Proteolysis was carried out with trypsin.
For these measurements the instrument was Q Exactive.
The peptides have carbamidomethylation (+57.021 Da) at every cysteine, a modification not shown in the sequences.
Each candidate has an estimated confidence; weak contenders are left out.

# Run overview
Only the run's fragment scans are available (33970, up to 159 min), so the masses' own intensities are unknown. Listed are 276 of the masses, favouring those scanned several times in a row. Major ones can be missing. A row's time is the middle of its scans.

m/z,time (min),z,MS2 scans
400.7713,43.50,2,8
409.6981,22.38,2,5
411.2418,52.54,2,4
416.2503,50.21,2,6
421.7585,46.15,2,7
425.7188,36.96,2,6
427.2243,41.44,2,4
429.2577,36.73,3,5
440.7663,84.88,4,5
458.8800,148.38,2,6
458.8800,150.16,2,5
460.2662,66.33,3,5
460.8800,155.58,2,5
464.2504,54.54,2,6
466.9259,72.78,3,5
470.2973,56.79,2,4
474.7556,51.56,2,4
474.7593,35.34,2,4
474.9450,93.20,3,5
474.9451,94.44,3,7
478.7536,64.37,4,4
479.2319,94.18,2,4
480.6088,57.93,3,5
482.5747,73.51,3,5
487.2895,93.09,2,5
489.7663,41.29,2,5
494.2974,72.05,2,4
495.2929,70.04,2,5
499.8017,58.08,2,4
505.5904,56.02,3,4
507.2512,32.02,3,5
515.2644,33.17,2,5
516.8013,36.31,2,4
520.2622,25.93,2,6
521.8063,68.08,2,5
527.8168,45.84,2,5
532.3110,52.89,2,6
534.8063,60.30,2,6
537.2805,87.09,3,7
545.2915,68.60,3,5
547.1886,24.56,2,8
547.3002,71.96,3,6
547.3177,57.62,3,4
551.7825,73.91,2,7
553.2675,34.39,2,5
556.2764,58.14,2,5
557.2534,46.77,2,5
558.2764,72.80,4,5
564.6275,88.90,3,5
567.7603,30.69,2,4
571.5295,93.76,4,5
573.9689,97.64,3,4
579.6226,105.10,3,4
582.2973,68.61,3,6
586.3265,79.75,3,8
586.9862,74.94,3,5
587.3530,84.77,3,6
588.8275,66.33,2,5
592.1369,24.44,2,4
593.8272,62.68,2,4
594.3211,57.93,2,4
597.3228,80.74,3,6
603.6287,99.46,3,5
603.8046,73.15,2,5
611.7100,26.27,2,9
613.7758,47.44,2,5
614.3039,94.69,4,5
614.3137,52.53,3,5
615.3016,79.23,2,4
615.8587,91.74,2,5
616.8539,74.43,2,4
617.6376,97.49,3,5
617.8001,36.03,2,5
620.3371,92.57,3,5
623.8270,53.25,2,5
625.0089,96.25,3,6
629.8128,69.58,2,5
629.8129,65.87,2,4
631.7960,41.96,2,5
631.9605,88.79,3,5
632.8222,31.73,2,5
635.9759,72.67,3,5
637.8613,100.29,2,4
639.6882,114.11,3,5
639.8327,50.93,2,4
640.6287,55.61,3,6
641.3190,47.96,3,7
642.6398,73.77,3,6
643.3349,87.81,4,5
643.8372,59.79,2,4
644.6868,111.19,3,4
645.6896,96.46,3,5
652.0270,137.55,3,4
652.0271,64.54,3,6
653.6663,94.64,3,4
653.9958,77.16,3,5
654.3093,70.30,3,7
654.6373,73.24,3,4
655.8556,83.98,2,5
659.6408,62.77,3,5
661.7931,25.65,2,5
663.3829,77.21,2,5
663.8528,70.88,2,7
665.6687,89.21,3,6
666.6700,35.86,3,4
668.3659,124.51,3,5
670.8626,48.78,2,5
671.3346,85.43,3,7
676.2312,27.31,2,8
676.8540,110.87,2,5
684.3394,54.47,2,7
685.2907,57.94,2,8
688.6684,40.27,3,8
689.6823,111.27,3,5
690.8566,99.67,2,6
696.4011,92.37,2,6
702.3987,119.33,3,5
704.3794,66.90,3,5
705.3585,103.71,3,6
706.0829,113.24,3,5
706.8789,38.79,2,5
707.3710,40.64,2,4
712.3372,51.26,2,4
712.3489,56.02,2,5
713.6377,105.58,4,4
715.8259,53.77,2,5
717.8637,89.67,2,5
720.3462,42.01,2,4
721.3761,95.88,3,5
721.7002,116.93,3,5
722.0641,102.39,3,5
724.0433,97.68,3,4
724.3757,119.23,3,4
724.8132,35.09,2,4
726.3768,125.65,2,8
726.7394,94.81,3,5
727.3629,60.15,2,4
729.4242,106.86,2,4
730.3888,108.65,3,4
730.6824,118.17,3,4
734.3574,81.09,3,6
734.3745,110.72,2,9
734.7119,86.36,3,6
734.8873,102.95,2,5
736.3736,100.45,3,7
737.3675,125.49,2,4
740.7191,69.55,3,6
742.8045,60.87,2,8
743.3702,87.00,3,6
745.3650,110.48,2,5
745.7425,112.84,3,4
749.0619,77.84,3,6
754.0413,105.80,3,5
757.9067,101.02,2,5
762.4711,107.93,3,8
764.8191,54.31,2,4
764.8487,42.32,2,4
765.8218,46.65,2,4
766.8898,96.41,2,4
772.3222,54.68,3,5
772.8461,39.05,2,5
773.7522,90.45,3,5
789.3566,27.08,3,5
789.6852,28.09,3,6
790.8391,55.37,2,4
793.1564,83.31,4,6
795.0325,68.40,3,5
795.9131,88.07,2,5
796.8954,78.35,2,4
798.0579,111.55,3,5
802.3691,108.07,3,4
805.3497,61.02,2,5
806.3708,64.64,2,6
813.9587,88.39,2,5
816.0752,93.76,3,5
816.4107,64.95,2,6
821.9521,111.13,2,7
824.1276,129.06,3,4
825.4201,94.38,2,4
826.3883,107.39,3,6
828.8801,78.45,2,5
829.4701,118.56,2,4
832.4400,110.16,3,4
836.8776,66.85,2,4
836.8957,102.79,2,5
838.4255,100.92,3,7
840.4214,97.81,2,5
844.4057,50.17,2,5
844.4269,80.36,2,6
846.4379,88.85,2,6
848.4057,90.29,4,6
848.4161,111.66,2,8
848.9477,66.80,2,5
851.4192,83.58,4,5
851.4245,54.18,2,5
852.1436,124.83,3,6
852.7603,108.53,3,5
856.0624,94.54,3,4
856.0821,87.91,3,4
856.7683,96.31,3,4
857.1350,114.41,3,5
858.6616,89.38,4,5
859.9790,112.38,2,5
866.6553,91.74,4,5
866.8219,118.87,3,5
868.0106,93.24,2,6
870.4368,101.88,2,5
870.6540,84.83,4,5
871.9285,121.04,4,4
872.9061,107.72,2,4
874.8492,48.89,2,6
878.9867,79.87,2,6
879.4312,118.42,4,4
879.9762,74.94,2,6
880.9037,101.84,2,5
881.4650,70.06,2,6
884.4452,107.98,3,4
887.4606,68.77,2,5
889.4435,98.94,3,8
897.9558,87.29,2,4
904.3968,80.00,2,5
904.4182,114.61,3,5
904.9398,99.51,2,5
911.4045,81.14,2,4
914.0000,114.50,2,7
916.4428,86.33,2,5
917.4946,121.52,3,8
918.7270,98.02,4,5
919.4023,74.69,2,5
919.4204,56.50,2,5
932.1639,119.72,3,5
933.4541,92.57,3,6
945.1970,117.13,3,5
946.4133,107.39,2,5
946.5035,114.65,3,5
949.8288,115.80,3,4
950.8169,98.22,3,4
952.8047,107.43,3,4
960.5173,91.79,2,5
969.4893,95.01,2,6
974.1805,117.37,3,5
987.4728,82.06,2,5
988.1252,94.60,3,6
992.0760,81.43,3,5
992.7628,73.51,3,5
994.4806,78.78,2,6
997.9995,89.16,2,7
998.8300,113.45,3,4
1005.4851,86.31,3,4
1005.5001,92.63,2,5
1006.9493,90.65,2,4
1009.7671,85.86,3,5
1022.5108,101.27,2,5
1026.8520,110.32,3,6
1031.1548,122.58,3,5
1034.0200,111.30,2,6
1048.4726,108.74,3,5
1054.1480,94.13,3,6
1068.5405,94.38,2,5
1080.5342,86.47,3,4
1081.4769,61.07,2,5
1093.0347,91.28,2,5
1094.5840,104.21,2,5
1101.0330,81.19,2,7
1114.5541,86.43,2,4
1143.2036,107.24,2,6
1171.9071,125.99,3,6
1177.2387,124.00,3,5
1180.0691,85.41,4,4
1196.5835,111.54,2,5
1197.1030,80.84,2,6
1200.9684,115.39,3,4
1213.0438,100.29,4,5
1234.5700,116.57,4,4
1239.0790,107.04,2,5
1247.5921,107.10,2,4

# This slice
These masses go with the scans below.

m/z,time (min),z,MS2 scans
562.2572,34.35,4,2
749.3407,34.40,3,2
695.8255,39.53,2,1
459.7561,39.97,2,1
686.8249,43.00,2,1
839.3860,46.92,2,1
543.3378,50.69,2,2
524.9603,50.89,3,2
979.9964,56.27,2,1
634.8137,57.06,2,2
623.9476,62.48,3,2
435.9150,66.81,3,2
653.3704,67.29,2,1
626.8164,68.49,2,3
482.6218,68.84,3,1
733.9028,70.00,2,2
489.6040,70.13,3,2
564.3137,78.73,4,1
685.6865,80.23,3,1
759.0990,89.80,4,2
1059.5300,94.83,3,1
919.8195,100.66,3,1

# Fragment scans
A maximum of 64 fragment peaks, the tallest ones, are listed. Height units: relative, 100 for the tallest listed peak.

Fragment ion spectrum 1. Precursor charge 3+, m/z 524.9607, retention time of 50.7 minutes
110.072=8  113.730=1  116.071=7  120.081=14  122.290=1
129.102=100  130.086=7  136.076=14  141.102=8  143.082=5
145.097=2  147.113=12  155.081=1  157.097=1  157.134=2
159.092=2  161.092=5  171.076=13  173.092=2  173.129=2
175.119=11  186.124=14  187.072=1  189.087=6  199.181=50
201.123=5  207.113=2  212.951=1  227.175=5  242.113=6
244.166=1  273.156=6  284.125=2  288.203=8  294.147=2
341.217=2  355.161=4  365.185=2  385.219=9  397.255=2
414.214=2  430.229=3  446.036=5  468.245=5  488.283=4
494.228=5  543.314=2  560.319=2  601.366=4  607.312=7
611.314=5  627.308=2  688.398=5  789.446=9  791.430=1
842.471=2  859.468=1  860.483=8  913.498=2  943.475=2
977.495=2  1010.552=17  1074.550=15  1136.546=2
Likeliest peptide: LISGKPGEAIIEAM[+15.9949]K (confident, 99%)
Peaks accounted for:
110.072=8(?)  113.730=1(?)  116.071=7(?)  120.081=14(?)  122.290=1(?)
129.102=100(y1-H2O)  130.086=7(y1-NH3)  136.076=14(?)  141.102=8(?)  143.082=5(?)
145.097=2(?)  147.113=12(y1)  155.081=1(?)  157.097=1(?)  157.134=2(?)
159.092=2(?)  161.092=5(?)  171.076=13(?)  173.092=2(?)  173.129=2(?)
175.119=11(?)  186.124=14(?)  187.072=1(?)  189.087=6(?)  199.181=50(a2)
201.123=5(?)  207.113=2(?)  212.951=1(?)  227.175=5(b2)  242.113=6(?)
244.166=1(?)  273.156=6(internal SGK)  284.125=2(internal PGE)  288.203=8(?)  294.147=2(y2)
341.217=2(?)  355.161=4(internal PGEA)  365.185=2(y3)  385.219=9(?)  397.255=2(?)
414.214=2(?)  430.229=3(y4-CH4SO)  446.036=5(?)  468.245=5(internal PGEAI)  488.283=4(?)
494.228=5(y4)  543.314=2(y5-CH4SO)  560.319=2(?)  601.366=4(?)  607.312=7(y5)
611.314=5(?)  627.308=2(?)  688.398=5(?)  789.446=9(?)  791.430=1(y7)
842.471=2(?)  859.468=1(?)  860.483=8(?)  913.498=2(y9-CH4SO)  943.475=2(?)
977.495=2(y9)  1010.552=17(y10-CH4SO)  1074.550=15(y10)  1136.546=2(?)
Further peaks fit a co-eluting peptide: STATSLAELR [z=2] - y1 175.12, b2 189.09, y2 288.20, y4 488.28, y5 601.37, y6 688.40, y7 789.45, y8 860.48

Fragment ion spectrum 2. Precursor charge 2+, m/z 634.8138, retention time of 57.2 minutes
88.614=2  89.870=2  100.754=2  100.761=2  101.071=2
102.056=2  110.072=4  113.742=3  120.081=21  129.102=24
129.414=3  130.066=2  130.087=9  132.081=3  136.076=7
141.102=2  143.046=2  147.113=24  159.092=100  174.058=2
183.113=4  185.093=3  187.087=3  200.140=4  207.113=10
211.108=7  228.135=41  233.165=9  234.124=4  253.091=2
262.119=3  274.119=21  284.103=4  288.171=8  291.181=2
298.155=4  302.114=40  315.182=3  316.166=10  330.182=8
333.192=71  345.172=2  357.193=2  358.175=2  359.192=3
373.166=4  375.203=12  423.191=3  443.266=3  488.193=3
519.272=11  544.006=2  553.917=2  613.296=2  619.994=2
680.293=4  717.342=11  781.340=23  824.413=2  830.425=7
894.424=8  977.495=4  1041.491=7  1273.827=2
Likeliest peptide: INFLTQEM[+15.9949]EK (confident, 99%)
Peaks accounted for:
88.614=2(?)  89.870=2(?)  100.754=2(?)  100.761=2(?)  101.071=2(immonium Q)
102.056=2(immonium E)  110.072=4(?)  113.742=3(?)  120.081=21(immonium F)  129.102=24(y1-H2O)
129.414=3(?)  130.066=2(?)  130.087=9(y1-NH3)  132.081=3(?)  136.076=7(?)
141.102=2(?)  143.046=2(?)  147.113=24(y1)  159.092=100(?)  174.058=2(?)
183.113=4(?)  185.093=3(?)  187.087=3(?)  200.140=4(a2)  207.113=10(?)
211.108=7(b2-NH3)  228.135=41(b2)  233.165=9(?)  234.124=4(?)  253.091=2(?)
262.119=3(?)  274.119=21(?)  284.103=4(?)  288.171=8(?)  291.181=2(?)
298.155=4(?)  302.114=40(?)  315.182=3(?)  316.166=10(?)  330.182=8(?)
333.192=71(?)  345.172=2(?)  357.193=2(b3-H2O)  358.175=2(b3-NH3)  359.192=3(y3-CH4SO)
373.166=4(?)  375.203=12(b3)  423.191=3(y3)  443.266=3(?)  488.193=3(?)
519.272=11(?)  544.006=2(?)  553.917=2(?)  613.296=2(?)  619.994=2(?)
680.293=4(y5)  717.342=11(y6-CH4SO)  781.340=23(y6)  824.413=2(?)  830.425=7(y7-CH4SO)
894.424=8(y7)  977.495=4(y8-CH4SO)  1041.491=7(y8)  1273.827=2(?)

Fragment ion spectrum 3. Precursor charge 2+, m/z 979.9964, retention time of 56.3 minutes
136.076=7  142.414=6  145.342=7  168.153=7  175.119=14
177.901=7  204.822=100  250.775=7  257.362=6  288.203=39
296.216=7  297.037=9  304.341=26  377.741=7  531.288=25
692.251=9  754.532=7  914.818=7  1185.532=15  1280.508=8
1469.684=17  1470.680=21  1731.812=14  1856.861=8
Likeliest peptide: KVYVGNLSYSTTDQDLR (fairly confident, 90%)
Peaks accounted for:
136.076=7(immonium Y)  142.414=6(?)  145.342=7(?)  168.153=7(?)  175.119=14(y1)
177.901=7(?)  204.822=100(?)  250.775=7(?)  257.362=6(?)  288.203=39(y2)
296.216=7(?)  297.037=9(?)  304.341=26(?)  377.741=7(?)  531.288=25(y4)
692.251=9(?)  754.532=7(?)  914.818=7(?)  1185.532=15(y10)  1280.508=8(?)
1469.684=17(y13)  1470.680=21(y13 13C)  1731.812=14(y15)  1856.861=8(?)

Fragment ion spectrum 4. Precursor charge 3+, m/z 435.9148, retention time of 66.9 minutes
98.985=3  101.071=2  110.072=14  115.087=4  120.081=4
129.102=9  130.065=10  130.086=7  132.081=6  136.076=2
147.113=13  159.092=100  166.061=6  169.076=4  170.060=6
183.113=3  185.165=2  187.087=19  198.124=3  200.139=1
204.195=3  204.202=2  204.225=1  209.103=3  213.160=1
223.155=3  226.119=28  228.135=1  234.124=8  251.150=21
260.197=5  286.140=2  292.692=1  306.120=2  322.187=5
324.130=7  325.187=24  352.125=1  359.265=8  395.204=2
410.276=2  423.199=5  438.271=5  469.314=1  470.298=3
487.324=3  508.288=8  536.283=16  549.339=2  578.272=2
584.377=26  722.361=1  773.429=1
Likeliest peptide: LHADVWPQVLK (confident, 99%)
Peaks accounted for:
98.985=3(?)  101.071=2(immonium Q)  110.072=14(immonium H)  115.087=4(?)  120.081=4(?)
129.102=9(y1-H2O)  130.065=10(?)  130.086=7(y1-NH3)  132.081=6(?)  136.076=2(?)
147.113=13(y1)  159.092=100(immonium W)  166.061=6(?)  169.076=4(?)  170.060=6(?)
183.113=3(?)  185.165=2(internal VL-CO)  187.087=19(?)  198.124=3(internal PQ-CO)  200.139=1(internal QV-CO)
204.195=3(?)  204.202=2(?)  204.225=1(?)  209.103=3(internal HA)  213.160=1(internal VL)
223.155=3(a2)  226.119=28(internal PQ)  228.135=1(internal QV)  234.124=8(?)  251.150=21(b2)
260.197=5(y2)  286.140=2(internal ADV)  292.692=1(y5++)  306.120=2(?)  322.187=5(b3)
324.130=7(internal HAD)  325.187=24(internal PQV)  352.125=1(?)  359.265=8(y3)  395.204=2(?)
410.276=2(?)  423.199=5(internal HADV)  438.271=5(internal PQVL)  469.314=1(y4-H2O)  470.298=3(y4-NH3)
487.324=3(y4)  508.288=8(a5)  536.283=16(b5)  549.339=2(?)  578.272=2(?)
584.377=26(y5)  722.361=1(b6)  773.429=1(?)

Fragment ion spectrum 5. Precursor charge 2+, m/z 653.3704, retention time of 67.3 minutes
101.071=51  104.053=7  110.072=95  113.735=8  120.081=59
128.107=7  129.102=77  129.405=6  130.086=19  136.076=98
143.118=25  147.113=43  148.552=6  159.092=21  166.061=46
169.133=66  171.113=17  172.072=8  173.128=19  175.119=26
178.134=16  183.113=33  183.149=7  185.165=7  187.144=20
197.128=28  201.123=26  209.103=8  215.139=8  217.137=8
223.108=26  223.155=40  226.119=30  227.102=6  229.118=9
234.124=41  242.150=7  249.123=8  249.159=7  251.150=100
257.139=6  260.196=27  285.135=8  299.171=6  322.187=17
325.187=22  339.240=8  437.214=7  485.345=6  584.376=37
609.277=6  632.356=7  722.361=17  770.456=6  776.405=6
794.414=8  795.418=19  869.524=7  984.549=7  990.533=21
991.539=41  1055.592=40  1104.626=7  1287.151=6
The same neutral mass as scan 4, in a different charge state and at about the same time. Recurring here: scan 4's b2, b3, b6, y1, y2 and y5.
Likeliest peptide: LHADVWPQVLK (confident, 99%)
Peaks accounted for:
101.071=51(immonium Q)  104.053=7(?)  110.072=95(immonium H)  113.735=8(?)  120.081=59(?)
128.107=7(?)  129.102=77(y1-H2O)  129.405=6(?)  130.086=19(y1-NH3)  136.076=98(?)
143.118=25(?)  147.113=43(y1)  148.552=6(?)  159.092=21(immonium W)  166.061=46(?)
169.133=66(?)  171.113=17(?)  172.072=8(?)  173.128=19(?)  175.119=26(?)
178.134=16(?)  183.113=33(?)  183.149=7(?)  185.165=7(?)  187.144=20(?)
197.128=28(?)  201.123=26(?)  209.103=8(?)  215.139=8(?)  217.137=8(?)
223.108=26(?)  223.155=40(a2)  226.119=30(?)  227.102=6(?)  229.118=9(?)
234.124=41(?)  242.150=7(?)  249.123=8(?)  249.159=7(?)  251.150=100(b2)
257.139=6(?)  260.196=27(y2)  285.135=8(?)  299.171=6(?)  322.187=17(b3)
325.187=22(internal PQV)  339.240=8(?)  437.214=7(b4)  485.345=6(?)  584.376=37(y5)
609.277=6(?)  632.356=7(?)  722.361=17(b6)  770.456=6(y6)  776.405=6(?)
794.414=8(?)  795.418=19(?)  869.524=7(y7)  984.549=7(y8)  990.533=21(?)
991.539=41(?)  1055.592=40(y9)  1104.626=7(?)  1287.151=6(?)

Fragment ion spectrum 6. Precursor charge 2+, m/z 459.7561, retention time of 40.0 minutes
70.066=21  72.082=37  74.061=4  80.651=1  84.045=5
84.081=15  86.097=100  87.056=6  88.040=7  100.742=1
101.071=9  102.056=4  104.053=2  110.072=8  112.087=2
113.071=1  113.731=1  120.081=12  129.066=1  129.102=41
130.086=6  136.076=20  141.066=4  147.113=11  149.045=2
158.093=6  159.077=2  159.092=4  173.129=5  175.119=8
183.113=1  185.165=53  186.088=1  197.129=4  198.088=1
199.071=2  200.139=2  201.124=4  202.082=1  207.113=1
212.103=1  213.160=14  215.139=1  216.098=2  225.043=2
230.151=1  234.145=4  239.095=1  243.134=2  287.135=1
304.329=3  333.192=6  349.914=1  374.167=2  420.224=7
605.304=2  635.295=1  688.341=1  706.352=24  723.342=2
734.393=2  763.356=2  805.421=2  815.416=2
Likeliest peptide: LVTGQSWK (fairly confident, 90%)
Peaks accounted for:
70.066=21(?)  72.082=37(immonium V)  74.061=4(immonium T)  80.651=1(?)  84.045=5(immonium Q-NH3)
84.081=15(immonium K-NH3)  86.097=100(immonium L/I)  87.056=6(?)  88.040=7(?)  100.742=1(?)
101.071=9(immonium Q)  102.056=4(?)  104.053=2(?)  110.072=8(?)  112.087=2(?)
113.071=1(?)  113.731=1(?)  120.081=12(?)  129.066=1(?)  129.102=41(y1-H2O)
130.086=6(y1-NH3)  136.076=20(?)  141.066=4(internal TG-H2O)  147.113=11(y1)  149.045=2(?)
158.093=6(internal GQ-CO)  159.077=2(internal TG)  159.092=4(immonium W)  173.129=5(internal VT-CO)  175.119=8(?)
183.113=1(internal VT-H2O)  185.165=53(a2)  186.088=1(internal GQ)  197.129=4(?)  198.088=1(internal QS-H2O)
199.071=2(?)  200.139=2(?)  201.124=4(internal VT)  202.082=1(?)  207.113=1(?)
212.103=1(?)  213.160=14(b2)  215.139=1(?)  216.098=2(internal QS)  225.043=2(?)
230.151=1(?)  234.145=4(?)  239.095=1(?)  243.134=2(?)  287.135=1(internal TGQ)
304.329=3(?)  333.192=6(y2)  349.914=1(?)  374.167=2(internal TGQS)  420.224=7(y3)
605.304=2(y5)  635.295=1(?)  688.341=1(y6-H2O)  706.352=24(y6)  723.342=2(?)
734.393=2(?)  763.356=2(?)  805.421=2(y7)  815.416=2(?)

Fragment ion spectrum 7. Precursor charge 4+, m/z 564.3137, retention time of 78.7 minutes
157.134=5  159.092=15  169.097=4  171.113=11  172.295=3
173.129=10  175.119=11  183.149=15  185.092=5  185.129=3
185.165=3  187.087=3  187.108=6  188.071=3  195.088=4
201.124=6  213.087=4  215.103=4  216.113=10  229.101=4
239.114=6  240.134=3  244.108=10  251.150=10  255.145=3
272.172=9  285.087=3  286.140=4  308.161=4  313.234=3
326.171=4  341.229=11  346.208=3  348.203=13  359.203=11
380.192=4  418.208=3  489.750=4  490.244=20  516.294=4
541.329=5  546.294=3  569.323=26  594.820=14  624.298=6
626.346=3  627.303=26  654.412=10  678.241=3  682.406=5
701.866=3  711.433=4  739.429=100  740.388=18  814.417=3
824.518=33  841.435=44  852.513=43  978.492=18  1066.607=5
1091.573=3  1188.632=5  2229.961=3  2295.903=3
Likeliest peptide: AIRPMLGIVDPLHTLHMSPR (confident, 99%)
Peaks accounted for:
157.134=5(a2)  159.092=15(?)  169.097=4(?)  171.113=11(internal LG)  172.295=3(?)
173.129=10(?)  175.119=11(y1)  183.149=15(?)  185.092=5(internal SP)  185.129=3(b2)
185.165=3(?)  187.087=3(?)  187.108=6(internal VD-CO)  188.071=3(?)  195.088=4(?)
201.124=6(?)  213.087=4(internal DP)  215.103=4(internal VD)  216.113=10(?)  229.101=4(internal PM)
239.114=6(internal HT)  240.134=3(?)  244.108=10(?)  251.150=10(internal LH)  255.145=3(y2-NH3)
272.172=9(y2)  285.087=3(?)  286.140=4(?)  308.161=4(?)  313.234=3(a3)
326.171=4(internal DPL)  341.229=11(b3)  346.208=3(?)  348.203=13(internal PLH)  359.203=11(y3)
380.192=4(?)  418.208=3(?)  489.750=4(y8++)  490.244=20(y4)  516.294=4(?)
541.329=5(a5)  546.294=3(y9++)  569.323=26(b5)  594.820=14(y10++)  624.298=6(?)
626.346=3(?)  627.303=26(y5)  654.412=10(a6)  678.241=3(?)  682.406=5(b6)
701.866=3(y12++)  711.433=4(a7)  739.429=100(b7)  740.388=18(y6)  814.417=3(?)
824.518=33(a8)  841.435=44(y7)  852.513=43(b8)  978.492=18(y8)  1066.607=5(b10)
1091.573=3(y9)  1188.632=5(y10)  2229.961=3(?)  2295.903=3(?)

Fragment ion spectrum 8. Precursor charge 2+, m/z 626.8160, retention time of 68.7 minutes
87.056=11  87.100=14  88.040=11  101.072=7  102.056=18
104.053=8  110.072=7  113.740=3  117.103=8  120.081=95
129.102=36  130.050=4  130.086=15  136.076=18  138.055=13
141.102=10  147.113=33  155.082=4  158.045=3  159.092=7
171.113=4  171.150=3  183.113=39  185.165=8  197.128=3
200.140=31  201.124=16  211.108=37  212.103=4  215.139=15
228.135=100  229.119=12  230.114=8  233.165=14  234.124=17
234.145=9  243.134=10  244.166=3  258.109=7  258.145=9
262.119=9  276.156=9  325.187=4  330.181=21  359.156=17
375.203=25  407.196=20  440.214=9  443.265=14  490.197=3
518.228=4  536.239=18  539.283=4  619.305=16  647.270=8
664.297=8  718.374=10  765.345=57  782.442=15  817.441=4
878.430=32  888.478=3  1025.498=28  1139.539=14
Against scan 2, the neutral mass is about 16.00 Da lighter. Shared peaks include scan 2's b2, b3 and y1. Shifted by that mass: that scan's y3 to 407.20, y5 to 664.30, y6 to 765.35, y7 to 878.43, y8 to 1025.50.
Likeliest peptide: INFLTQEMEK (confident, 99%)
Peaks accounted for:
87.056=11(immonium N)  87.100=14(?)  88.040=11(?)  101.072=7(immonium Q)  102.056=18(immonium E)
104.053=8(immonium M)  110.072=7(?)  113.740=3(?)  117.103=8(?)  120.081=95(immonium F)
129.102=36(y1-H2O)  130.050=4(?)  130.086=15(y1-NH3)  136.076=18(?)  138.055=13(?)
141.102=10(?)  147.113=33(y1)  155.082=4(?)  158.045=3(?)  159.092=7(?)
171.113=4(?)  171.150=3(?)  183.113=39(?)  185.165=8(?)  197.128=3(internal LT-H2O)
200.140=31(a2)  201.124=16(?)  211.108=37(b2-NH3)  212.103=4(internal TQ-H2O)  215.139=15(internal LT)
228.135=100(b2)  229.119=12(?)  230.114=8(internal TQ)  233.165=14(?)  234.124=17(internal NF-CO)
234.145=9(?)  243.134=10(?)  244.166=3(?)  258.109=7(internal QE)  258.145=9(y2-H2O)
262.119=9(internal NF)  276.156=9(y2)  325.187=4(?)  330.181=21(?)  359.156=17(internal TQE)
375.203=25(b3)  407.196=20(y3)  440.214=9(?)  443.265=14(?)  490.197=3(internal TQEM)
518.228=4(y4-H2O)  536.239=18(y4)  539.283=4(?)  619.305=16(?)  647.270=8(y5-NH3)
664.297=8(y5)  718.374=10(?)  765.345=57(y6)  782.442=15(?)  817.441=4(?)
878.430=32(y7)  888.478=3(?)  1025.498=28(y8)  1139.539=14(y9)

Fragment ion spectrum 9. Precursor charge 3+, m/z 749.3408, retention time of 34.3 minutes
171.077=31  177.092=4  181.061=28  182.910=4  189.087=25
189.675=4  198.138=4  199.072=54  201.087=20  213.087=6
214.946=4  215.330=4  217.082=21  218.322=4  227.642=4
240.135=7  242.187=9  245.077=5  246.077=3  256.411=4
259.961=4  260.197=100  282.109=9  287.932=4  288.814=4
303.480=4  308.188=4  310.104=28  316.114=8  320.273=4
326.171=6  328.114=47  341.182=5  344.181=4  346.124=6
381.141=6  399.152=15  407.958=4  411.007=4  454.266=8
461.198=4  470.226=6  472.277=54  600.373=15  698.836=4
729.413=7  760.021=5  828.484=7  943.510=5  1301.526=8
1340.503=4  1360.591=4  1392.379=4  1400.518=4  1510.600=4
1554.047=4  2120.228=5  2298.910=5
Likeliest peptide: ESEADEENRNEDVEKPDLK (fairly confident, 90%)
Peaks accounted for:
171.077=31(?)  177.092=4(?)  181.061=28(?)  182.910=4(?)  189.087=25(a2)
189.675=4(?)  198.138=4(?)  199.072=54(b2-H2O)  201.087=20(internal EA)  213.087=6(internal PD)
214.946=4(?)  215.330=4(?)  217.082=21(b2)  218.322=4(?)  227.642=4(?)
240.135=7(?)  242.187=9(y2-H2O)  245.077=5(internal DE)  246.077=3(?)  256.411=4(?)
259.961=4(?)  260.197=100(y2)  282.109=9(?)  287.932=4(?)  288.814=4(?)
303.480=4(?)  308.188=4(?)  310.104=28(?)  316.114=8(internal EAD)  320.273=4(?)
326.171=6(internal PDL)  328.114=47(b3-H2O)  341.182=5(internal KPD)  344.181=4(?)  346.124=6(b3)
381.141=6(?)  399.152=15(b4-H2O)  407.958=4(?)  411.007=4(?)  454.266=8(y4-H2O)
461.198=4(?)  470.226=6(internal EKPD)  472.277=54(y4)  600.373=15(y5)  698.836=4(?)
729.413=7(y6)  760.021=5(?)  828.484=7(y7)  943.510=5(y8)  1301.526=8(?)
1340.503=4(?)  1360.591=4(?)  1392.379=4(?)  1400.518=4(b12-H2O)  1510.600=4(?)
1554.047=4(?)  2120.228=5(?)  2298.910=5(?)

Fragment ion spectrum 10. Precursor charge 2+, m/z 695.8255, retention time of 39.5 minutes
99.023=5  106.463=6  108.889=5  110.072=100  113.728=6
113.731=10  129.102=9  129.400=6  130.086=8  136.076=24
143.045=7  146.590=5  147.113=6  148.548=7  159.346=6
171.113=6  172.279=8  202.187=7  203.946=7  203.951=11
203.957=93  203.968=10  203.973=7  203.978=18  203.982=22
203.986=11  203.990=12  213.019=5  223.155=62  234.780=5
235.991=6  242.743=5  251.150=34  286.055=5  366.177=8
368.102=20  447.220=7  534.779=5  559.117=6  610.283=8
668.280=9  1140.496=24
Likeliest peptide: HIDCAAIYGNEK (confident, 99%)
Peaks accounted for:
99.023=5(?)  106.463=6(?)  108.889=5(?)  110.072=100(immonium H)  113.728=6(?)
113.731=10(?)  129.102=9(y1-H2O)  129.400=6(?)  130.086=8(y1-NH3)  136.076=24(immonium Y)
143.045=7(?)  146.590=5(?)  147.113=6(y1)  148.548=7(?)  159.346=6(?)
171.113=6(?)  172.279=8(?)  202.187=7(?)  203.946=7(?)  203.951=11(?)
203.957=93(?)  203.968=10(?)  203.973=7(?)  203.978=18(?)  203.982=22(?)
203.986=11(?)  203.990=12(?)  213.019=5(?)  223.155=62(a2)  234.780=5(?)
235.991=6(?)  242.743=5(?)  251.150=34(b2)  286.055=5(?)  366.177=8(b3)
368.102=20(?)  447.220=7(y4)  534.779=5(?)  559.117=6(?)  610.283=8(y5)
668.280=9(b6)  1140.496=24(y10)

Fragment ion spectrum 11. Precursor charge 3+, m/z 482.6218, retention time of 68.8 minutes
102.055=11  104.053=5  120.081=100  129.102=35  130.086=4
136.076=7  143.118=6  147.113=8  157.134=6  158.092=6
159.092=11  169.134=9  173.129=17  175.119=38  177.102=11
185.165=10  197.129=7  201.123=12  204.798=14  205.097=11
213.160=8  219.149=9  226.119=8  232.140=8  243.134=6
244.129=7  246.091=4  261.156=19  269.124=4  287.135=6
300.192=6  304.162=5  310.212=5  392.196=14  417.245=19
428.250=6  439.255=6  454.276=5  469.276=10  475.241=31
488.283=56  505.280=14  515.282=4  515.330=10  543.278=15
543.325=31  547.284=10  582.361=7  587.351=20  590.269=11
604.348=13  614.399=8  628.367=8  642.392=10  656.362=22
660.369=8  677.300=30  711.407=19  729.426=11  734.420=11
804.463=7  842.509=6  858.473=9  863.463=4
Likeliest peptide: RITTAVSLVLMNK (confident, 99%)
Peaks accounted for:
102.055=11(?)  104.053=5(immonium M)  120.081=100(?)  129.102=35(y1-H2O)  130.086=4(y1-NH3)
136.076=7(?)  143.118=6(?)  147.113=8(y1)  157.134=6(?)  158.092=6(?)
159.092=11(?)  169.134=9(?)  173.129=17(?)  175.119=38(?)  177.102=11(?)
185.165=10(?)  197.129=7(?)  201.123=12(?)  204.798=14(?)  205.097=11(?)
213.160=8(?)  219.149=9(?)  226.119=8(?)  232.140=8(?)  243.134=6(?)
244.129=7(y2-NH3)  246.091=4(?)  261.156=19(y2)  269.124=4(?)  287.135=6(?)
300.192=6(internal VSL)  304.162=5(?)  310.212=5(?)  392.196=14(y3)  417.245=19(?)
428.250=6(?)  439.255=6(?)  454.276=5(b4-H2O)  469.276=10(?)  475.241=31(?)
488.283=56(?)  505.280=14(y4)  515.282=4(?)  515.330=10(a5)  543.278=15(?)
543.325=31(b5)  547.284=10(?)  582.361=7(?)  587.351=20(?)  590.269=11(?)
604.348=13(y5)  614.399=8(a6)  628.367=8(?)  642.392=10(b6)  656.362=22(?)
660.369=8(?)  677.300=30(?)  711.407=19(b7-H2O)  729.426=11(b7)  734.420=11(?)
804.463=7(y7)  842.509=6(b8)  858.473=9(?)  863.463=4(?)

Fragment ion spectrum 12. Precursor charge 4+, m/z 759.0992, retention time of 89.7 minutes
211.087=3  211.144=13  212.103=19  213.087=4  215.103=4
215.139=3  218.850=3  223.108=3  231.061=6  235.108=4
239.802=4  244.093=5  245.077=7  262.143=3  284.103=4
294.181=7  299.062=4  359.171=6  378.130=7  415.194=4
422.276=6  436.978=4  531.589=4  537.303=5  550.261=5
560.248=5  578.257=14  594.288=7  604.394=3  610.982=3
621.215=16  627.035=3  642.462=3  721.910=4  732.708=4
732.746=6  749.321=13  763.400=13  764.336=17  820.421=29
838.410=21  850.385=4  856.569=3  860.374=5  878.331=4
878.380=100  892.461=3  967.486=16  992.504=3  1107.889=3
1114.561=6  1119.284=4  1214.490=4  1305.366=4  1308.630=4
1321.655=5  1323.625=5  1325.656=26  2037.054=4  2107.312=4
Likeliest peptide: EREYWNPLFDDENPNFFGPEDFKK (fairly confident, 90%)
Peaks accounted for:
211.087=3(?)  211.144=13(internal PL)  212.103=19(internal NP)  213.087=4(?)  215.103=4(?)
215.139=3(?)  218.850=3(?)  223.108=3(?)  231.061=6(internal DD)  235.108=4(?)
239.802=4(?)  244.093=5(internal EN)  245.077=7(internal DE)  262.143=3(?)  284.103=4(?)
294.181=7(?)  299.062=4(?)  359.171=6(internal PNF)  378.130=7(internal FDD)  415.194=4(b3)
422.276=6(y3)  436.978=4(?)  531.589=4(?)  537.303=5(y4)  550.261=5(a4)
560.248=5(b4-H2O)  578.257=14(b4)  594.288=7(?)  604.394=3(?)  610.982=3(?)
621.215=16(?)  627.035=3(?)  642.462=3(?)  721.910=4(?)  732.708=4(?)
732.746=6(?)  749.321=13(?)  763.400=13(y6)  764.336=17(b5)  820.421=29(y7)
838.410=21(?)  850.385=4(a6)  856.569=3(?)  860.374=5(b6-H2O)  878.331=4(?)
878.380=100(b6)  892.461=3(?)  967.486=16(y8)  992.504=3(?)  1107.889=3(?)
1114.561=6(y9)  1119.284=4(?)  1214.490=4(?)  1305.366=4(?)  1308.630=4(y11-NH3)
1321.655=5(?)  1323.625=5(?)  1325.656=26(y11)  2037.054=4(?)  2107.312=4(?)

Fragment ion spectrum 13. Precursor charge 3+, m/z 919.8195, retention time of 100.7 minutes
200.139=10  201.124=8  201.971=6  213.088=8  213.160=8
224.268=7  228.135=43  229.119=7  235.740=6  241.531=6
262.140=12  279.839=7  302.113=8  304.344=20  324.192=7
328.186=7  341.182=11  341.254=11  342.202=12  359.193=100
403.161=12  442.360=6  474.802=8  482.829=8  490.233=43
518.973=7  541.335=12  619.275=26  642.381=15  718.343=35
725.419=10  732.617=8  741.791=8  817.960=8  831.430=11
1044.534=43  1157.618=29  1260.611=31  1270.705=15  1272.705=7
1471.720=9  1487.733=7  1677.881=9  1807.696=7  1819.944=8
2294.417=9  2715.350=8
Likeliest peptide: KLVEATTWDLLNLNTDVIVEMPDK (confident, 99%)
Peaks accounted for:
200.139=10(internal LN-CO)  201.124=8(internal VE-CO)  201.971=6(?)  213.088=8(internal PD)  213.160=8(internal LV)
224.268=7(?)  228.135=43(internal LN)  229.119=7(internal VE)  235.740=6(?)  241.531=6(?)
262.140=12(y2)  279.839=7(?)  302.113=8(internal WD)  304.344=20(?)  324.192=7(internal LVE-H2O)
328.186=7(internal DVI)  341.182=11(y3-H2O)  341.254=11(b3)  342.202=12(internal LVE)  359.193=100(y3)
403.161=12(internal TWD)  442.360=6(?)  474.802=8(?)  482.829=8(?)  490.233=43(y4)
518.973=7(?)  541.335=12(b5)  619.275=26(y5)  642.381=15(b6)  718.343=35(y6)
725.419=10(b7-H2O)  732.617=8(?)  741.791=8(?)  817.960=8(?)  831.430=11(y7)
1044.534=43(b9)  1157.618=29(b10)  1260.611=31(y11)  1270.705=15(b11)  1272.705=7(?)
1471.720=9(?)  1487.733=7(y13)  1677.881=9(?)  1807.696=7(?)  1819.944=8(?)
2294.417=9(?)  2715.350=8(?)

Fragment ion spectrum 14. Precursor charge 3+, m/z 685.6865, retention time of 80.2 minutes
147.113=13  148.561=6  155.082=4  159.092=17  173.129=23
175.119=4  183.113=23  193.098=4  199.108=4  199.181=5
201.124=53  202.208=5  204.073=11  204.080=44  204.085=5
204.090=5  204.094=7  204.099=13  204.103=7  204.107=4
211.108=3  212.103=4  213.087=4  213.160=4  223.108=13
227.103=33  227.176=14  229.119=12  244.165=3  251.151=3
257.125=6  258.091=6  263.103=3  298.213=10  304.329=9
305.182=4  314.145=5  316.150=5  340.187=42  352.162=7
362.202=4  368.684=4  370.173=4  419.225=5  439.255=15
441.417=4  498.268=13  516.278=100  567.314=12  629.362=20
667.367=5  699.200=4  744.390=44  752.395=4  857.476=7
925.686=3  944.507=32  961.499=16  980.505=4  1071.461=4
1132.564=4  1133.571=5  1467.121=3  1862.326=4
Likeliest peptide: EVPELVGAQGMSIDLPGGGTK (confident, 98%)
Peaks accounted for:
147.113=13(y1)  148.561=6(?)  155.082=4(internal PG)  159.092=17(?)  173.129=23(?)
175.119=4(?)  183.113=23(?)  193.098=4(?)  199.108=4(internal PE-CO)  199.181=5(?)
201.124=53(a2)  202.208=5(?)  204.073=11(?)  204.080=44(?)  204.085=5(?)
204.090=5(?)  204.094=7(?)  204.099=13(?)  204.103=7(?)  204.107=4(?)
211.108=3(b2-H2O)  212.103=4(internal PGG)  213.087=4(?)  213.160=4(internal LV)  223.108=13(?)
227.103=33(internal PE)  227.176=14(?)  229.119=12(b2)  244.165=3(?)  251.151=3(?)
257.125=6(internal GAQ)  258.091=6(?)  263.103=3(?)  298.213=10(?)  304.329=9(?)
305.182=4(y3)  314.145=5(internal GAQG)  316.150=5(internal SID)  340.187=42(internal PEL)  352.162=7(?)
362.202=4(y4)  368.684=4(?)  370.173=4(internal PGGGT)  419.225=5(y5)  439.255=15(internal VPEL)
441.417=4(?)  498.268=13(y6-H2O)  516.278=100(y6)  567.314=12(internal PELVGA)  629.362=20(y7)
667.367=5(b6)  699.200=4(?)  744.390=44(y8)  752.395=4(?)  857.476=7(y9)
925.686=3(?)  944.507=32(y10)  961.499=16(?)  980.505=4(b10)  1071.461=4(?)
1132.564=4(y12)  1133.571=5(y12 13C)  1467.121=3(?)  1862.326=4(?)

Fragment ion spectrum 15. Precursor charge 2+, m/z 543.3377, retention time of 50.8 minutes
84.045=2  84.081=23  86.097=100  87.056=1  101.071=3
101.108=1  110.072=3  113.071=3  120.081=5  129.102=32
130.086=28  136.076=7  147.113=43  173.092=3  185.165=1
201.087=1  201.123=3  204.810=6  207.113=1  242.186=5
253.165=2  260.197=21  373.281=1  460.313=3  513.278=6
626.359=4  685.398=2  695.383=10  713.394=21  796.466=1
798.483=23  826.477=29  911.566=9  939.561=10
Likeliest peptide: LRNEISILK (confident, 99%)
Peaks accounted for:
84.045=2(immonium E-H2O)  84.081=23(immonium K-NH3)  86.097=100(immonium L/I)  87.056=1(immonium N)  101.071=3(?)
101.108=1(immonium K)  110.072=3(?)  113.071=3(?)  120.081=5(?)  129.102=32(y1-H2O)
130.086=28(y1-NH3)  136.076=7(?)  147.113=43(y1)  173.092=3(?)  185.165=1(?)
201.087=1(?)  201.123=3(internal IS)  204.810=6(?)  207.113=1(?)  242.186=5(y2-H2O)
253.165=2(b2-NH3)  260.197=21(y2)  373.281=1(y3)  460.313=3(y4)  513.278=6(b4)
626.359=4(b5)  685.398=2(a6)  695.383=10(b6-H2O)  713.394=21(b6)  796.466=1(?)
798.483=23(a7)  826.477=29(b7)  911.566=9(a8)  939.561=10(b8)

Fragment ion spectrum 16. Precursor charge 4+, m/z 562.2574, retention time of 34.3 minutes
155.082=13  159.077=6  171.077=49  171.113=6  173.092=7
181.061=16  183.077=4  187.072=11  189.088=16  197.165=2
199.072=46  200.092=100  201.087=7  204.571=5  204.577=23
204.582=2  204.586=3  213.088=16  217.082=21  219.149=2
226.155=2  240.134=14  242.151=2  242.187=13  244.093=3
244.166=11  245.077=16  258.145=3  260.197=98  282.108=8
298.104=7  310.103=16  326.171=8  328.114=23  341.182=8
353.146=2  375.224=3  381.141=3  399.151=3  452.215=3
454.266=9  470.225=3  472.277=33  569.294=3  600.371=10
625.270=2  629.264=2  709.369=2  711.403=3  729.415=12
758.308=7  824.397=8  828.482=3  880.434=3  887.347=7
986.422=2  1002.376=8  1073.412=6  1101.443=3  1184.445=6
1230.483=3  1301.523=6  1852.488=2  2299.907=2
Same neutral mass as scan 9, in a different charge state and at about the same time. Recurring here: that scan's b2, y2, y4, y5, y6 and y7.
Likeliest peptide: ESEADEENRNEDVEKPDLK (fairly confident, 90%)
Peaks accounted for:
155.082=13(?)  159.077=6(?)  171.077=49(?)  171.113=6(?)  173.092=7(?)
181.061=16(?)  183.077=4(?)  187.072=11(?)  189.088=16(a2)  197.165=2(?)
199.072=46(b2-H2O)  200.092=100(?)  201.087=7(?)  204.571=5(?)  204.577=23(?)
204.582=2(?)  204.586=3(?)  213.088=16(?)  217.082=21(b2)  219.149=2(?)
226.155=2(?)  240.134=14(?)  242.151=2(?)  242.187=13(y2-H2O)  244.093=3(?)
244.166=11(?)  245.077=16(?)  258.145=3(?)  260.197=98(y2)  282.108=8(?)
298.104=7(?)  310.103=16(?)  326.171=8(internal PDL)  328.114=23(b3-H2O)  341.182=8(internal KPD)
353.146=2(?)  375.224=3(y3)  381.141=3(?)  399.151=3(b4-H2O)  452.215=3(?)
454.266=9(y4-H2O)  470.225=3(internal EKPD)  472.277=33(y4)  569.294=3(?)  600.371=10(y5)
625.270=2(?)  629.264=2(?)  709.369=2(?)  711.403=3(y6-H2O)  729.415=12(y6)
758.308=7(?)  824.397=8(?)  828.482=3(y7)  880.434=3(?)  887.347=7(?)
986.422=2(?)  1002.376=8(?)  1073.412=6(?)  1101.443=3(?)  1184.445=6(?)
1230.483=3(?)  1301.523=6(?)  1852.488=2(?)  2299.907=2(?)

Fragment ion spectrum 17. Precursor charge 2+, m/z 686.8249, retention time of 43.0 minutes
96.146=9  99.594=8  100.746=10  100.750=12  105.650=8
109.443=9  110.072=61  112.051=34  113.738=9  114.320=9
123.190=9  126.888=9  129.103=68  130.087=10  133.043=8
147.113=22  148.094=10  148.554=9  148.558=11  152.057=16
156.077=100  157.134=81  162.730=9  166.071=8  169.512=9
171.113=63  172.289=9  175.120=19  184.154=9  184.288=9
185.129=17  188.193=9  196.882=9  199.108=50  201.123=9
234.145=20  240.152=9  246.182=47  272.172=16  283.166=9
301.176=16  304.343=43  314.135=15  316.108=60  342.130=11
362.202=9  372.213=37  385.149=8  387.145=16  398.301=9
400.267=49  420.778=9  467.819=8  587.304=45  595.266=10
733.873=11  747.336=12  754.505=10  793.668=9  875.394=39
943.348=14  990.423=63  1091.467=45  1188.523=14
Likeliest peptide: ALPTDGACPEDVK (confident, 99%)
Peaks accounted for:
96.146=9(?)  99.594=8(?)  100.746=10(?)  100.750=12(?)  105.650=8(?)
109.443=9(?)  110.072=61(?)  112.051=34(?)  113.738=9(?)  114.320=9(?)
123.190=9(?)  126.888=9(?)  129.103=68(y1-H2O)  130.087=10(y1-NH3)  133.043=8(immonium C(cam))
147.113=22(y1)  148.094=10(?)  148.554=9(?)  148.558=11(?)  152.057=16(?)
156.077=100(?)  157.134=81(a2)  162.730=9(?)  166.071=8(?)  169.512=9(?)
171.113=63(?)  172.289=9(?)  175.120=19(?)  184.154=9(?)  184.288=9(?)
185.129=17(b2)  188.193=9(?)  196.882=9(?)  199.108=50(?)  201.123=9(?)
234.145=20(?)  240.152=9(?)  246.182=47(y2)  272.172=16(?)  283.166=9(?)
301.176=16(?)  304.343=43(?)  314.135=15(internal PTD)  316.108=60(?)  342.130=11(internal PED)
362.202=9(?)  372.213=37(?)  385.149=8(?)  387.145=16(?)  398.301=9(?)
400.267=49(?)  420.778=9(?)  467.819=8(?)  587.304=45(y5)  595.266=10(?)
733.873=11(?)  747.336=12(y6)  754.505=10(?)  793.668=9(?)  875.394=39(y8)
943.348=14(?)  990.423=63(y9)  1091.467=45(y10)  1188.523=14(y11)

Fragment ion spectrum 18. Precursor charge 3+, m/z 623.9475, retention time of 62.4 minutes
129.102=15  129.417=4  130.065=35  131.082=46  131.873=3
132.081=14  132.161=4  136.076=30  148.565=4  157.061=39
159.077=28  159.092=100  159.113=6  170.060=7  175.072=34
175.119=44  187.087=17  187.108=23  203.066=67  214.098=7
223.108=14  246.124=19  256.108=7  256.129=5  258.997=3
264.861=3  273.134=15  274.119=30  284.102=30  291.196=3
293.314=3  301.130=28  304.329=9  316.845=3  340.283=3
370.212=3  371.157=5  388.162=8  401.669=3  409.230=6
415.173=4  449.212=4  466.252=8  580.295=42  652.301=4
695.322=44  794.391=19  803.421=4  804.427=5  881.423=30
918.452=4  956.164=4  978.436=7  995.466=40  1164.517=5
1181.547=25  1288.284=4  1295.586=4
Likeliest peptide: SDVSWNWNSVDNGPHR (confident, 99%)
Peaks accounted for:
129.102=15(?)  129.417=4(?)  130.065=35(?)  131.082=46(?)  131.873=3(?)
132.081=14(?)  132.161=4(?)  136.076=30(?)  148.565=4(?)  157.061=39(?)
159.077=28(?)  159.092=100(immonium W)  159.113=6(internal VS-CO)  170.060=7(?)  175.072=34(a2)
175.119=44(y1)  187.087=17(?)  187.108=23(internal VS)  203.066=67(b2)  214.098=7(?)
223.108=14(?)  246.124=19(internal SW-CO)  256.108=7(internal SW-H2O)  256.129=5(?)  258.997=3(?)
264.861=3(?)  273.134=15(internal WN-CO)  274.119=30(internal SW)  284.102=30(?)  291.196=3(?)
293.314=3(?)  301.130=28(internal WN)  304.329=9(?)  316.845=3(?)  340.283=3(?)
370.212=3(?)  371.157=5(b4-H2O)  388.162=8(internal SWN)  401.669=3(?)  409.230=6(y3)
415.173=4(internal NWN)  449.212=4(?)  466.252=8(y4)  580.295=42(y5)  652.301=4(?)
695.322=44(y6)  794.391=19(y7)  803.421=4(?)  804.427=5(?)  881.423=30(y8)
918.452=4(?)  956.164=4(?)  978.436=7(y9-NH3)  995.466=40(y9)  1164.517=5(y10-NH3)
1181.547=25(y10)  1288.284=4(?)  1295.586=4(y11)

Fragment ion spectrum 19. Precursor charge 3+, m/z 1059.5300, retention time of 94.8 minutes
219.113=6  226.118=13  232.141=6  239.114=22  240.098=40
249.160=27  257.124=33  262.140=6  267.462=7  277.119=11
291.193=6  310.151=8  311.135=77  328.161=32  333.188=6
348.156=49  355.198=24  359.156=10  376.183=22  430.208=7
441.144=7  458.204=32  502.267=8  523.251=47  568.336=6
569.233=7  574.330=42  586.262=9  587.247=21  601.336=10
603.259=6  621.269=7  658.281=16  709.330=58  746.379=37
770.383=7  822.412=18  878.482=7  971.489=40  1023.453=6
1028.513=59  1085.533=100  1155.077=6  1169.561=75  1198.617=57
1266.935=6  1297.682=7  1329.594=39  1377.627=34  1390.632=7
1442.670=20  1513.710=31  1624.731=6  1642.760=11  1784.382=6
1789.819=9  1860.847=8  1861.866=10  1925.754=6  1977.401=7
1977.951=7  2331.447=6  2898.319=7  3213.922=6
Likeliest peptide: YLDDDTIYHLQPSGLFVIGGPQGDAGLTGR selected as M+1 (fairly confident, 90%)
Peaks accounted for:
219.113=6(?)  226.118=13(?)  232.141=6(y2)  239.114=22(?)  240.098=40(?)
249.160=27(a2)  257.124=33(?)  262.140=6(?)  267.462=7(?)  277.119=11(?)
291.193=6(?)  310.151=8(?)  311.135=77(?)  328.161=32(?)  333.188=6(y3)
348.156=49(?)  355.198=24(internal PSGL)  359.156=10(?)  376.183=22(?)  430.208=7(?)
441.144=7(?)  458.204=32(?)  502.267=8(internal PSGLF)  523.251=47(?)  568.336=6(?)
569.233=7(?)  574.330=42(y6)  586.262=9(?)  587.247=21(?)  601.336=10(internal PSGLFV)
603.259=6(?)  621.269=7(?)  658.281=16(?)  709.330=58(?)  746.379=37(y8)
770.383=7(?)  822.412=18(?)  878.482=7(?)  971.489=40(y10)  1023.453=6(?)
1028.513=59(y11)  1085.533=100(y12)  1155.077=6(?)  1169.561=75(?)  1198.617=57(y13)
1266.935=6(?)  1297.682=7(y14)  1329.594=39(?)  1377.627=34(b11)  1390.632=7(?)
1442.670=20(?)  1513.710=31(?)  1624.731=6(?)  1642.760=11(?)  1784.382=6(?)
1789.819=9(?)  1860.847=8(?)  1861.866=10(b16-NH3)  1925.754=6(?)  1977.401=7(?)
1977.951=7(b17)  2331.447=6(?)  2898.319=7(?)  3213.922=6(?)

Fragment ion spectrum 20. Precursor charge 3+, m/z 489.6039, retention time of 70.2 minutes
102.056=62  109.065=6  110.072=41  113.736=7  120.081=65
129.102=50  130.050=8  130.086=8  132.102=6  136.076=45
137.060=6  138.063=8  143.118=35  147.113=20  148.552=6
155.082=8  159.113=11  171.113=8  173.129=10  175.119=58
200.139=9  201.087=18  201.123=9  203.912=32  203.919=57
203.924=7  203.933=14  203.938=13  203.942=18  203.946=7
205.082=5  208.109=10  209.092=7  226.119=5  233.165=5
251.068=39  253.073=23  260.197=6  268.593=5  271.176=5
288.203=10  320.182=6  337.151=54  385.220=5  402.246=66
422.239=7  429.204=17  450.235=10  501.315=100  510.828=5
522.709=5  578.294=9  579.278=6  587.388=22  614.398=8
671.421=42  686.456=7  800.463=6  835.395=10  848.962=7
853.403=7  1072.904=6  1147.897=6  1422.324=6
Likeliest peptide: QPQLEAEGLVNLR (confident, 99%)
Peaks accounted for:
102.056=62(immonium E)  109.065=6(?)  110.072=41(?)  113.736=7(?)  120.081=65(?)
129.102=50(?)  130.050=8(?)  130.086=8(?)  132.102=6(?)  136.076=45(?)
137.060=6(?)  138.063=8(?)  143.118=35(?)  147.113=20(?)  148.552=6(?)
155.082=8(?)  159.113=11(?)  171.113=8(?)  173.129=10(?)  175.119=58(y1)
200.139=9(?)  201.087=18(?)  201.123=9(?)  203.912=32(?)  203.919=57(?)
203.924=7(?)  203.933=14(?)  203.938=13(?)  203.942=18(?)  203.946=7(?)
205.082=5(?)  208.109=10(b2-H2O)  209.092=7(b2-NH3)  226.119=5(b2)  233.165=5(?)
251.068=39(?)  253.073=23(?)  260.197=6(?)  268.593=5(?)  271.176=5(y2-NH3)
288.203=10(y2)  320.182=6(?)  337.151=54(b3-NH3)  385.220=5(y3-NH3)  402.246=66(y3)
422.239=7(?)  429.204=17(?)  450.235=10(b4-NH3)  501.315=100(y4)  510.828=5(?)
522.709=5(?)  578.294=9(b5-H2O)  579.278=6(b5-NH3)  587.388=22(?)  614.398=8(y5)
671.421=42(y6)  686.456=7(?)  800.463=6(y7)  835.395=10(b8-H2O)  848.962=7(?)
853.403=7(b8)  1072.904=6(?)  1147.897=6(?)  1422.324=6(?)

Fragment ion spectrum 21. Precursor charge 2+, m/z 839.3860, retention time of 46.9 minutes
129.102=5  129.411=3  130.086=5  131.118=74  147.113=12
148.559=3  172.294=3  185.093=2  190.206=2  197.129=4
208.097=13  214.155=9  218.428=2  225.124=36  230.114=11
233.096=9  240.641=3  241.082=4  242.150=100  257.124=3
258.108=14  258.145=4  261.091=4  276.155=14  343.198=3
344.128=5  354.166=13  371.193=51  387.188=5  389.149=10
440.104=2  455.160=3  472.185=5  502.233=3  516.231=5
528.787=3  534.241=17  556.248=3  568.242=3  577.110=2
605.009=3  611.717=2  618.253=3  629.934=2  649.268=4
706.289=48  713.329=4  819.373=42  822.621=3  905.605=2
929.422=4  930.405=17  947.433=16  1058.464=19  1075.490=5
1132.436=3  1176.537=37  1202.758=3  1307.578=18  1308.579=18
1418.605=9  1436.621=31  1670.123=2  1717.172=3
Likeliest peptide: unidentified

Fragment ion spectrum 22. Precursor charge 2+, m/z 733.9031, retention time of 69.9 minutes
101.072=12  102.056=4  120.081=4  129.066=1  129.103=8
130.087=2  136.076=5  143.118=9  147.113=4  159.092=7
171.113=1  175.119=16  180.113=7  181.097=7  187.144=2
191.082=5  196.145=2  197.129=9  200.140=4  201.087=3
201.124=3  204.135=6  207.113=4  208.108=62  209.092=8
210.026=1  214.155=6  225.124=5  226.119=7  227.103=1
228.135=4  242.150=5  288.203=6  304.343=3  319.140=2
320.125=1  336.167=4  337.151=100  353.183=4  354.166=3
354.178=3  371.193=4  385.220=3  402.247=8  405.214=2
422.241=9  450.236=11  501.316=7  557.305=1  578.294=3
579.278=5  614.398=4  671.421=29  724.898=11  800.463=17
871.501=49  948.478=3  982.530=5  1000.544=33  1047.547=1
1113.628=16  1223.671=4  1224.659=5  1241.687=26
The same neutral mass as scan 20, in a different charge state and at about the same time. Shared peaks include scan 20's b2, y1, y2, y3, y4, y5, y6 and y7.
Likeliest peptide: QPQLEAEGLVNLR (confident, 99%)
Peaks accounted for:
101.072=12(a1)  102.056=4(immonium E)  120.081=4(?)  129.066=1(?)  129.103=8(?)
130.087=2(?)  136.076=5(?)  143.118=9(internal GL-CO)  147.113=4(?)  159.092=7(?)
171.113=1(internal GL)  175.119=16(y1)  180.113=7(?)  181.097=7(?)  187.144=2(?)
191.082=5(?)  196.145=2(?)  197.129=9(?)  200.140=4(internal NL-CO)  201.087=3(internal EA)
201.124=3(?)  204.135=6(?)  207.113=4(?)  208.108=62(b2-H2O)  209.092=8(b2-NH3)
210.026=1(?)  214.155=6(internal QL-CO)  225.124=5(?)  226.119=7(b2)  227.103=1(?)
228.135=4(internal NL)  242.150=5(internal QL)  288.203=6(y2)  304.343=3(?)  319.140=2(?)
320.125=1(?)  336.167=4(b3-H2O)  337.151=100(b3-NH3)  353.183=4(internal QLE-H2O)  354.166=3(?)
354.178=3(b3)  371.193=4(internal QLE)  385.220=3(y3-NH3)  402.247=8(y3)  405.214=2(?)
422.241=9(?)  450.236=11(b4-NH3)  501.316=7(y4)  557.305=1(?)  578.294=3(b5-H2O)
579.278=5(b5-NH3)  614.398=4(y5)  671.421=29(y6)  724.898=11(prec-H2O++)  800.463=17(y7)
871.501=49(y8)  948.478=3(b9-H2O)  982.530=5(y9-H2O)  1000.544=33(y9)  1047.547=1(b10-H2O)
1113.628=16(y10)  1223.671=4(y11-H2O)  1224.659=5(y11-NH3)  1241.687=26(y11)

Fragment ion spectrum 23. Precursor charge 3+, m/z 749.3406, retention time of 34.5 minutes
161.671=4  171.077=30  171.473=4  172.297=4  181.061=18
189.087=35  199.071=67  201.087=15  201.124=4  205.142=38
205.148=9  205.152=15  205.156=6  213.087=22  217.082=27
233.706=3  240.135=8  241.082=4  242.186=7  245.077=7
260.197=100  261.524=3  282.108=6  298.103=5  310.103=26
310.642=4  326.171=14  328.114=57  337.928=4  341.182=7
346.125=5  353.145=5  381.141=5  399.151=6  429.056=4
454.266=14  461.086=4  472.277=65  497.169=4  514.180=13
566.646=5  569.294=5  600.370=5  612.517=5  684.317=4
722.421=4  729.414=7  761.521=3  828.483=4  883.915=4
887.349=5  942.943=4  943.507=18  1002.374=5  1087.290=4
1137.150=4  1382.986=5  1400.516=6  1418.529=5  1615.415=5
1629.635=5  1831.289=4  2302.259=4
Same neutral mass as scan 16, in a different charge state and at about the same time. Recurring here: that scan's b2, y2, y4, y5, y6 and y7.
Likeliest peptide: ESEADEENRNEDVEKPDLK (fairly confident, 90%)
Peaks accounted for:
161.671=4(?)  171.077=30(?)  171.473=4(?)  172.297=4(?)  181.061=18(?)
189.087=35(a2)  199.071=67(b2-H2O)  201.087=15(internal EA)  201.124=4(?)  205.142=38(?)
205.148=9(?)  205.152=15(?)  205.156=6(?)  213.087=22(internal PD)  217.082=27(b2)
233.706=3(?)  240.135=8(?)  241.082=4(?)  242.186=7(y2-H2O)  245.077=7(internal DE)
260.197=100(y2)  261.524=3(?)  282.108=6(?)  298.103=5(?)  310.103=26(?)
310.642=4(?)  326.171=14(internal PDL)  328.114=57(b3-H2O)  337.928=4(?)  341.182=7(internal KPD)
346.125=5(b3)  353.145=5(?)  381.141=5(?)  399.151=6(b4-H2O)  429.056=4(?)
454.266=14(y4-H2O)  461.086=4(?)  472.277=65(y4)  497.169=4(?)  514.180=13(b5-H2O)
566.646=5(?)  569.294=5(?)  600.370=5(y5)  612.517=5(?)  684.317=4(?)
722.421=4(?)  729.414=7(y6)  761.521=3(?)  828.483=4(y7)  883.915=4(?)
887.349=5(?)  942.943=4(?)  943.507=18(y8)  1002.374=5(?)  1087.290=4(?)
1137.150=4(?)  1382.986=5(?)  1400.516=6(b12-H2O)  1418.529=5(b12)  1615.415=5(?)
1629.635=5(?)  1831.289=4(?)  2302.259=4(?)

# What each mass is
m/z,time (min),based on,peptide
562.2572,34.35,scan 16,ESEADEENRNEDVEKPDLK
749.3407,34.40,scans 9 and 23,ESEADEENRNEDVEKPDLK
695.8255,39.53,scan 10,HIDCAAIYGNEK
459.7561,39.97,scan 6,LVTGQSWK
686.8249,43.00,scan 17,ALPTDGACPEDVK
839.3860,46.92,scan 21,unknown
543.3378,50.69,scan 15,LRNEISILK
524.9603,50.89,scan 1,LISGKPGEAIIEAM[+15.9949]K
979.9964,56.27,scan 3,KVYVGNLSYSTTDQDLR
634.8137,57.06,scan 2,INFLTQEM[+15.9949]EK
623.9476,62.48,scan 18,SDVSWNWNSVDNGPHR
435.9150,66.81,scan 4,LHADVWPQVLK
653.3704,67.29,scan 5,LHADVWPQVLK
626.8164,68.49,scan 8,INFLTQEMEK
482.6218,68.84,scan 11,RITTAVSLVLMNK
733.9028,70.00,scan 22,QPQLEAEGLVNLR
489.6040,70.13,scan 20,QPQLEAEGLVNLR
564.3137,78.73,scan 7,AIRPMLGIVDPLHTLHMSPR
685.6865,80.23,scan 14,EVPELVGAQGMSIDLPGGGTK
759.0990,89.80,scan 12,EREYWNPLFDDENPNFFGPEDFKK
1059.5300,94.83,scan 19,YLDDDTIYHLQPSGLFVIGGPQGDAGLTGR selected as M+1
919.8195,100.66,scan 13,KLVEATTWDLLNLNTDVIVEMPDK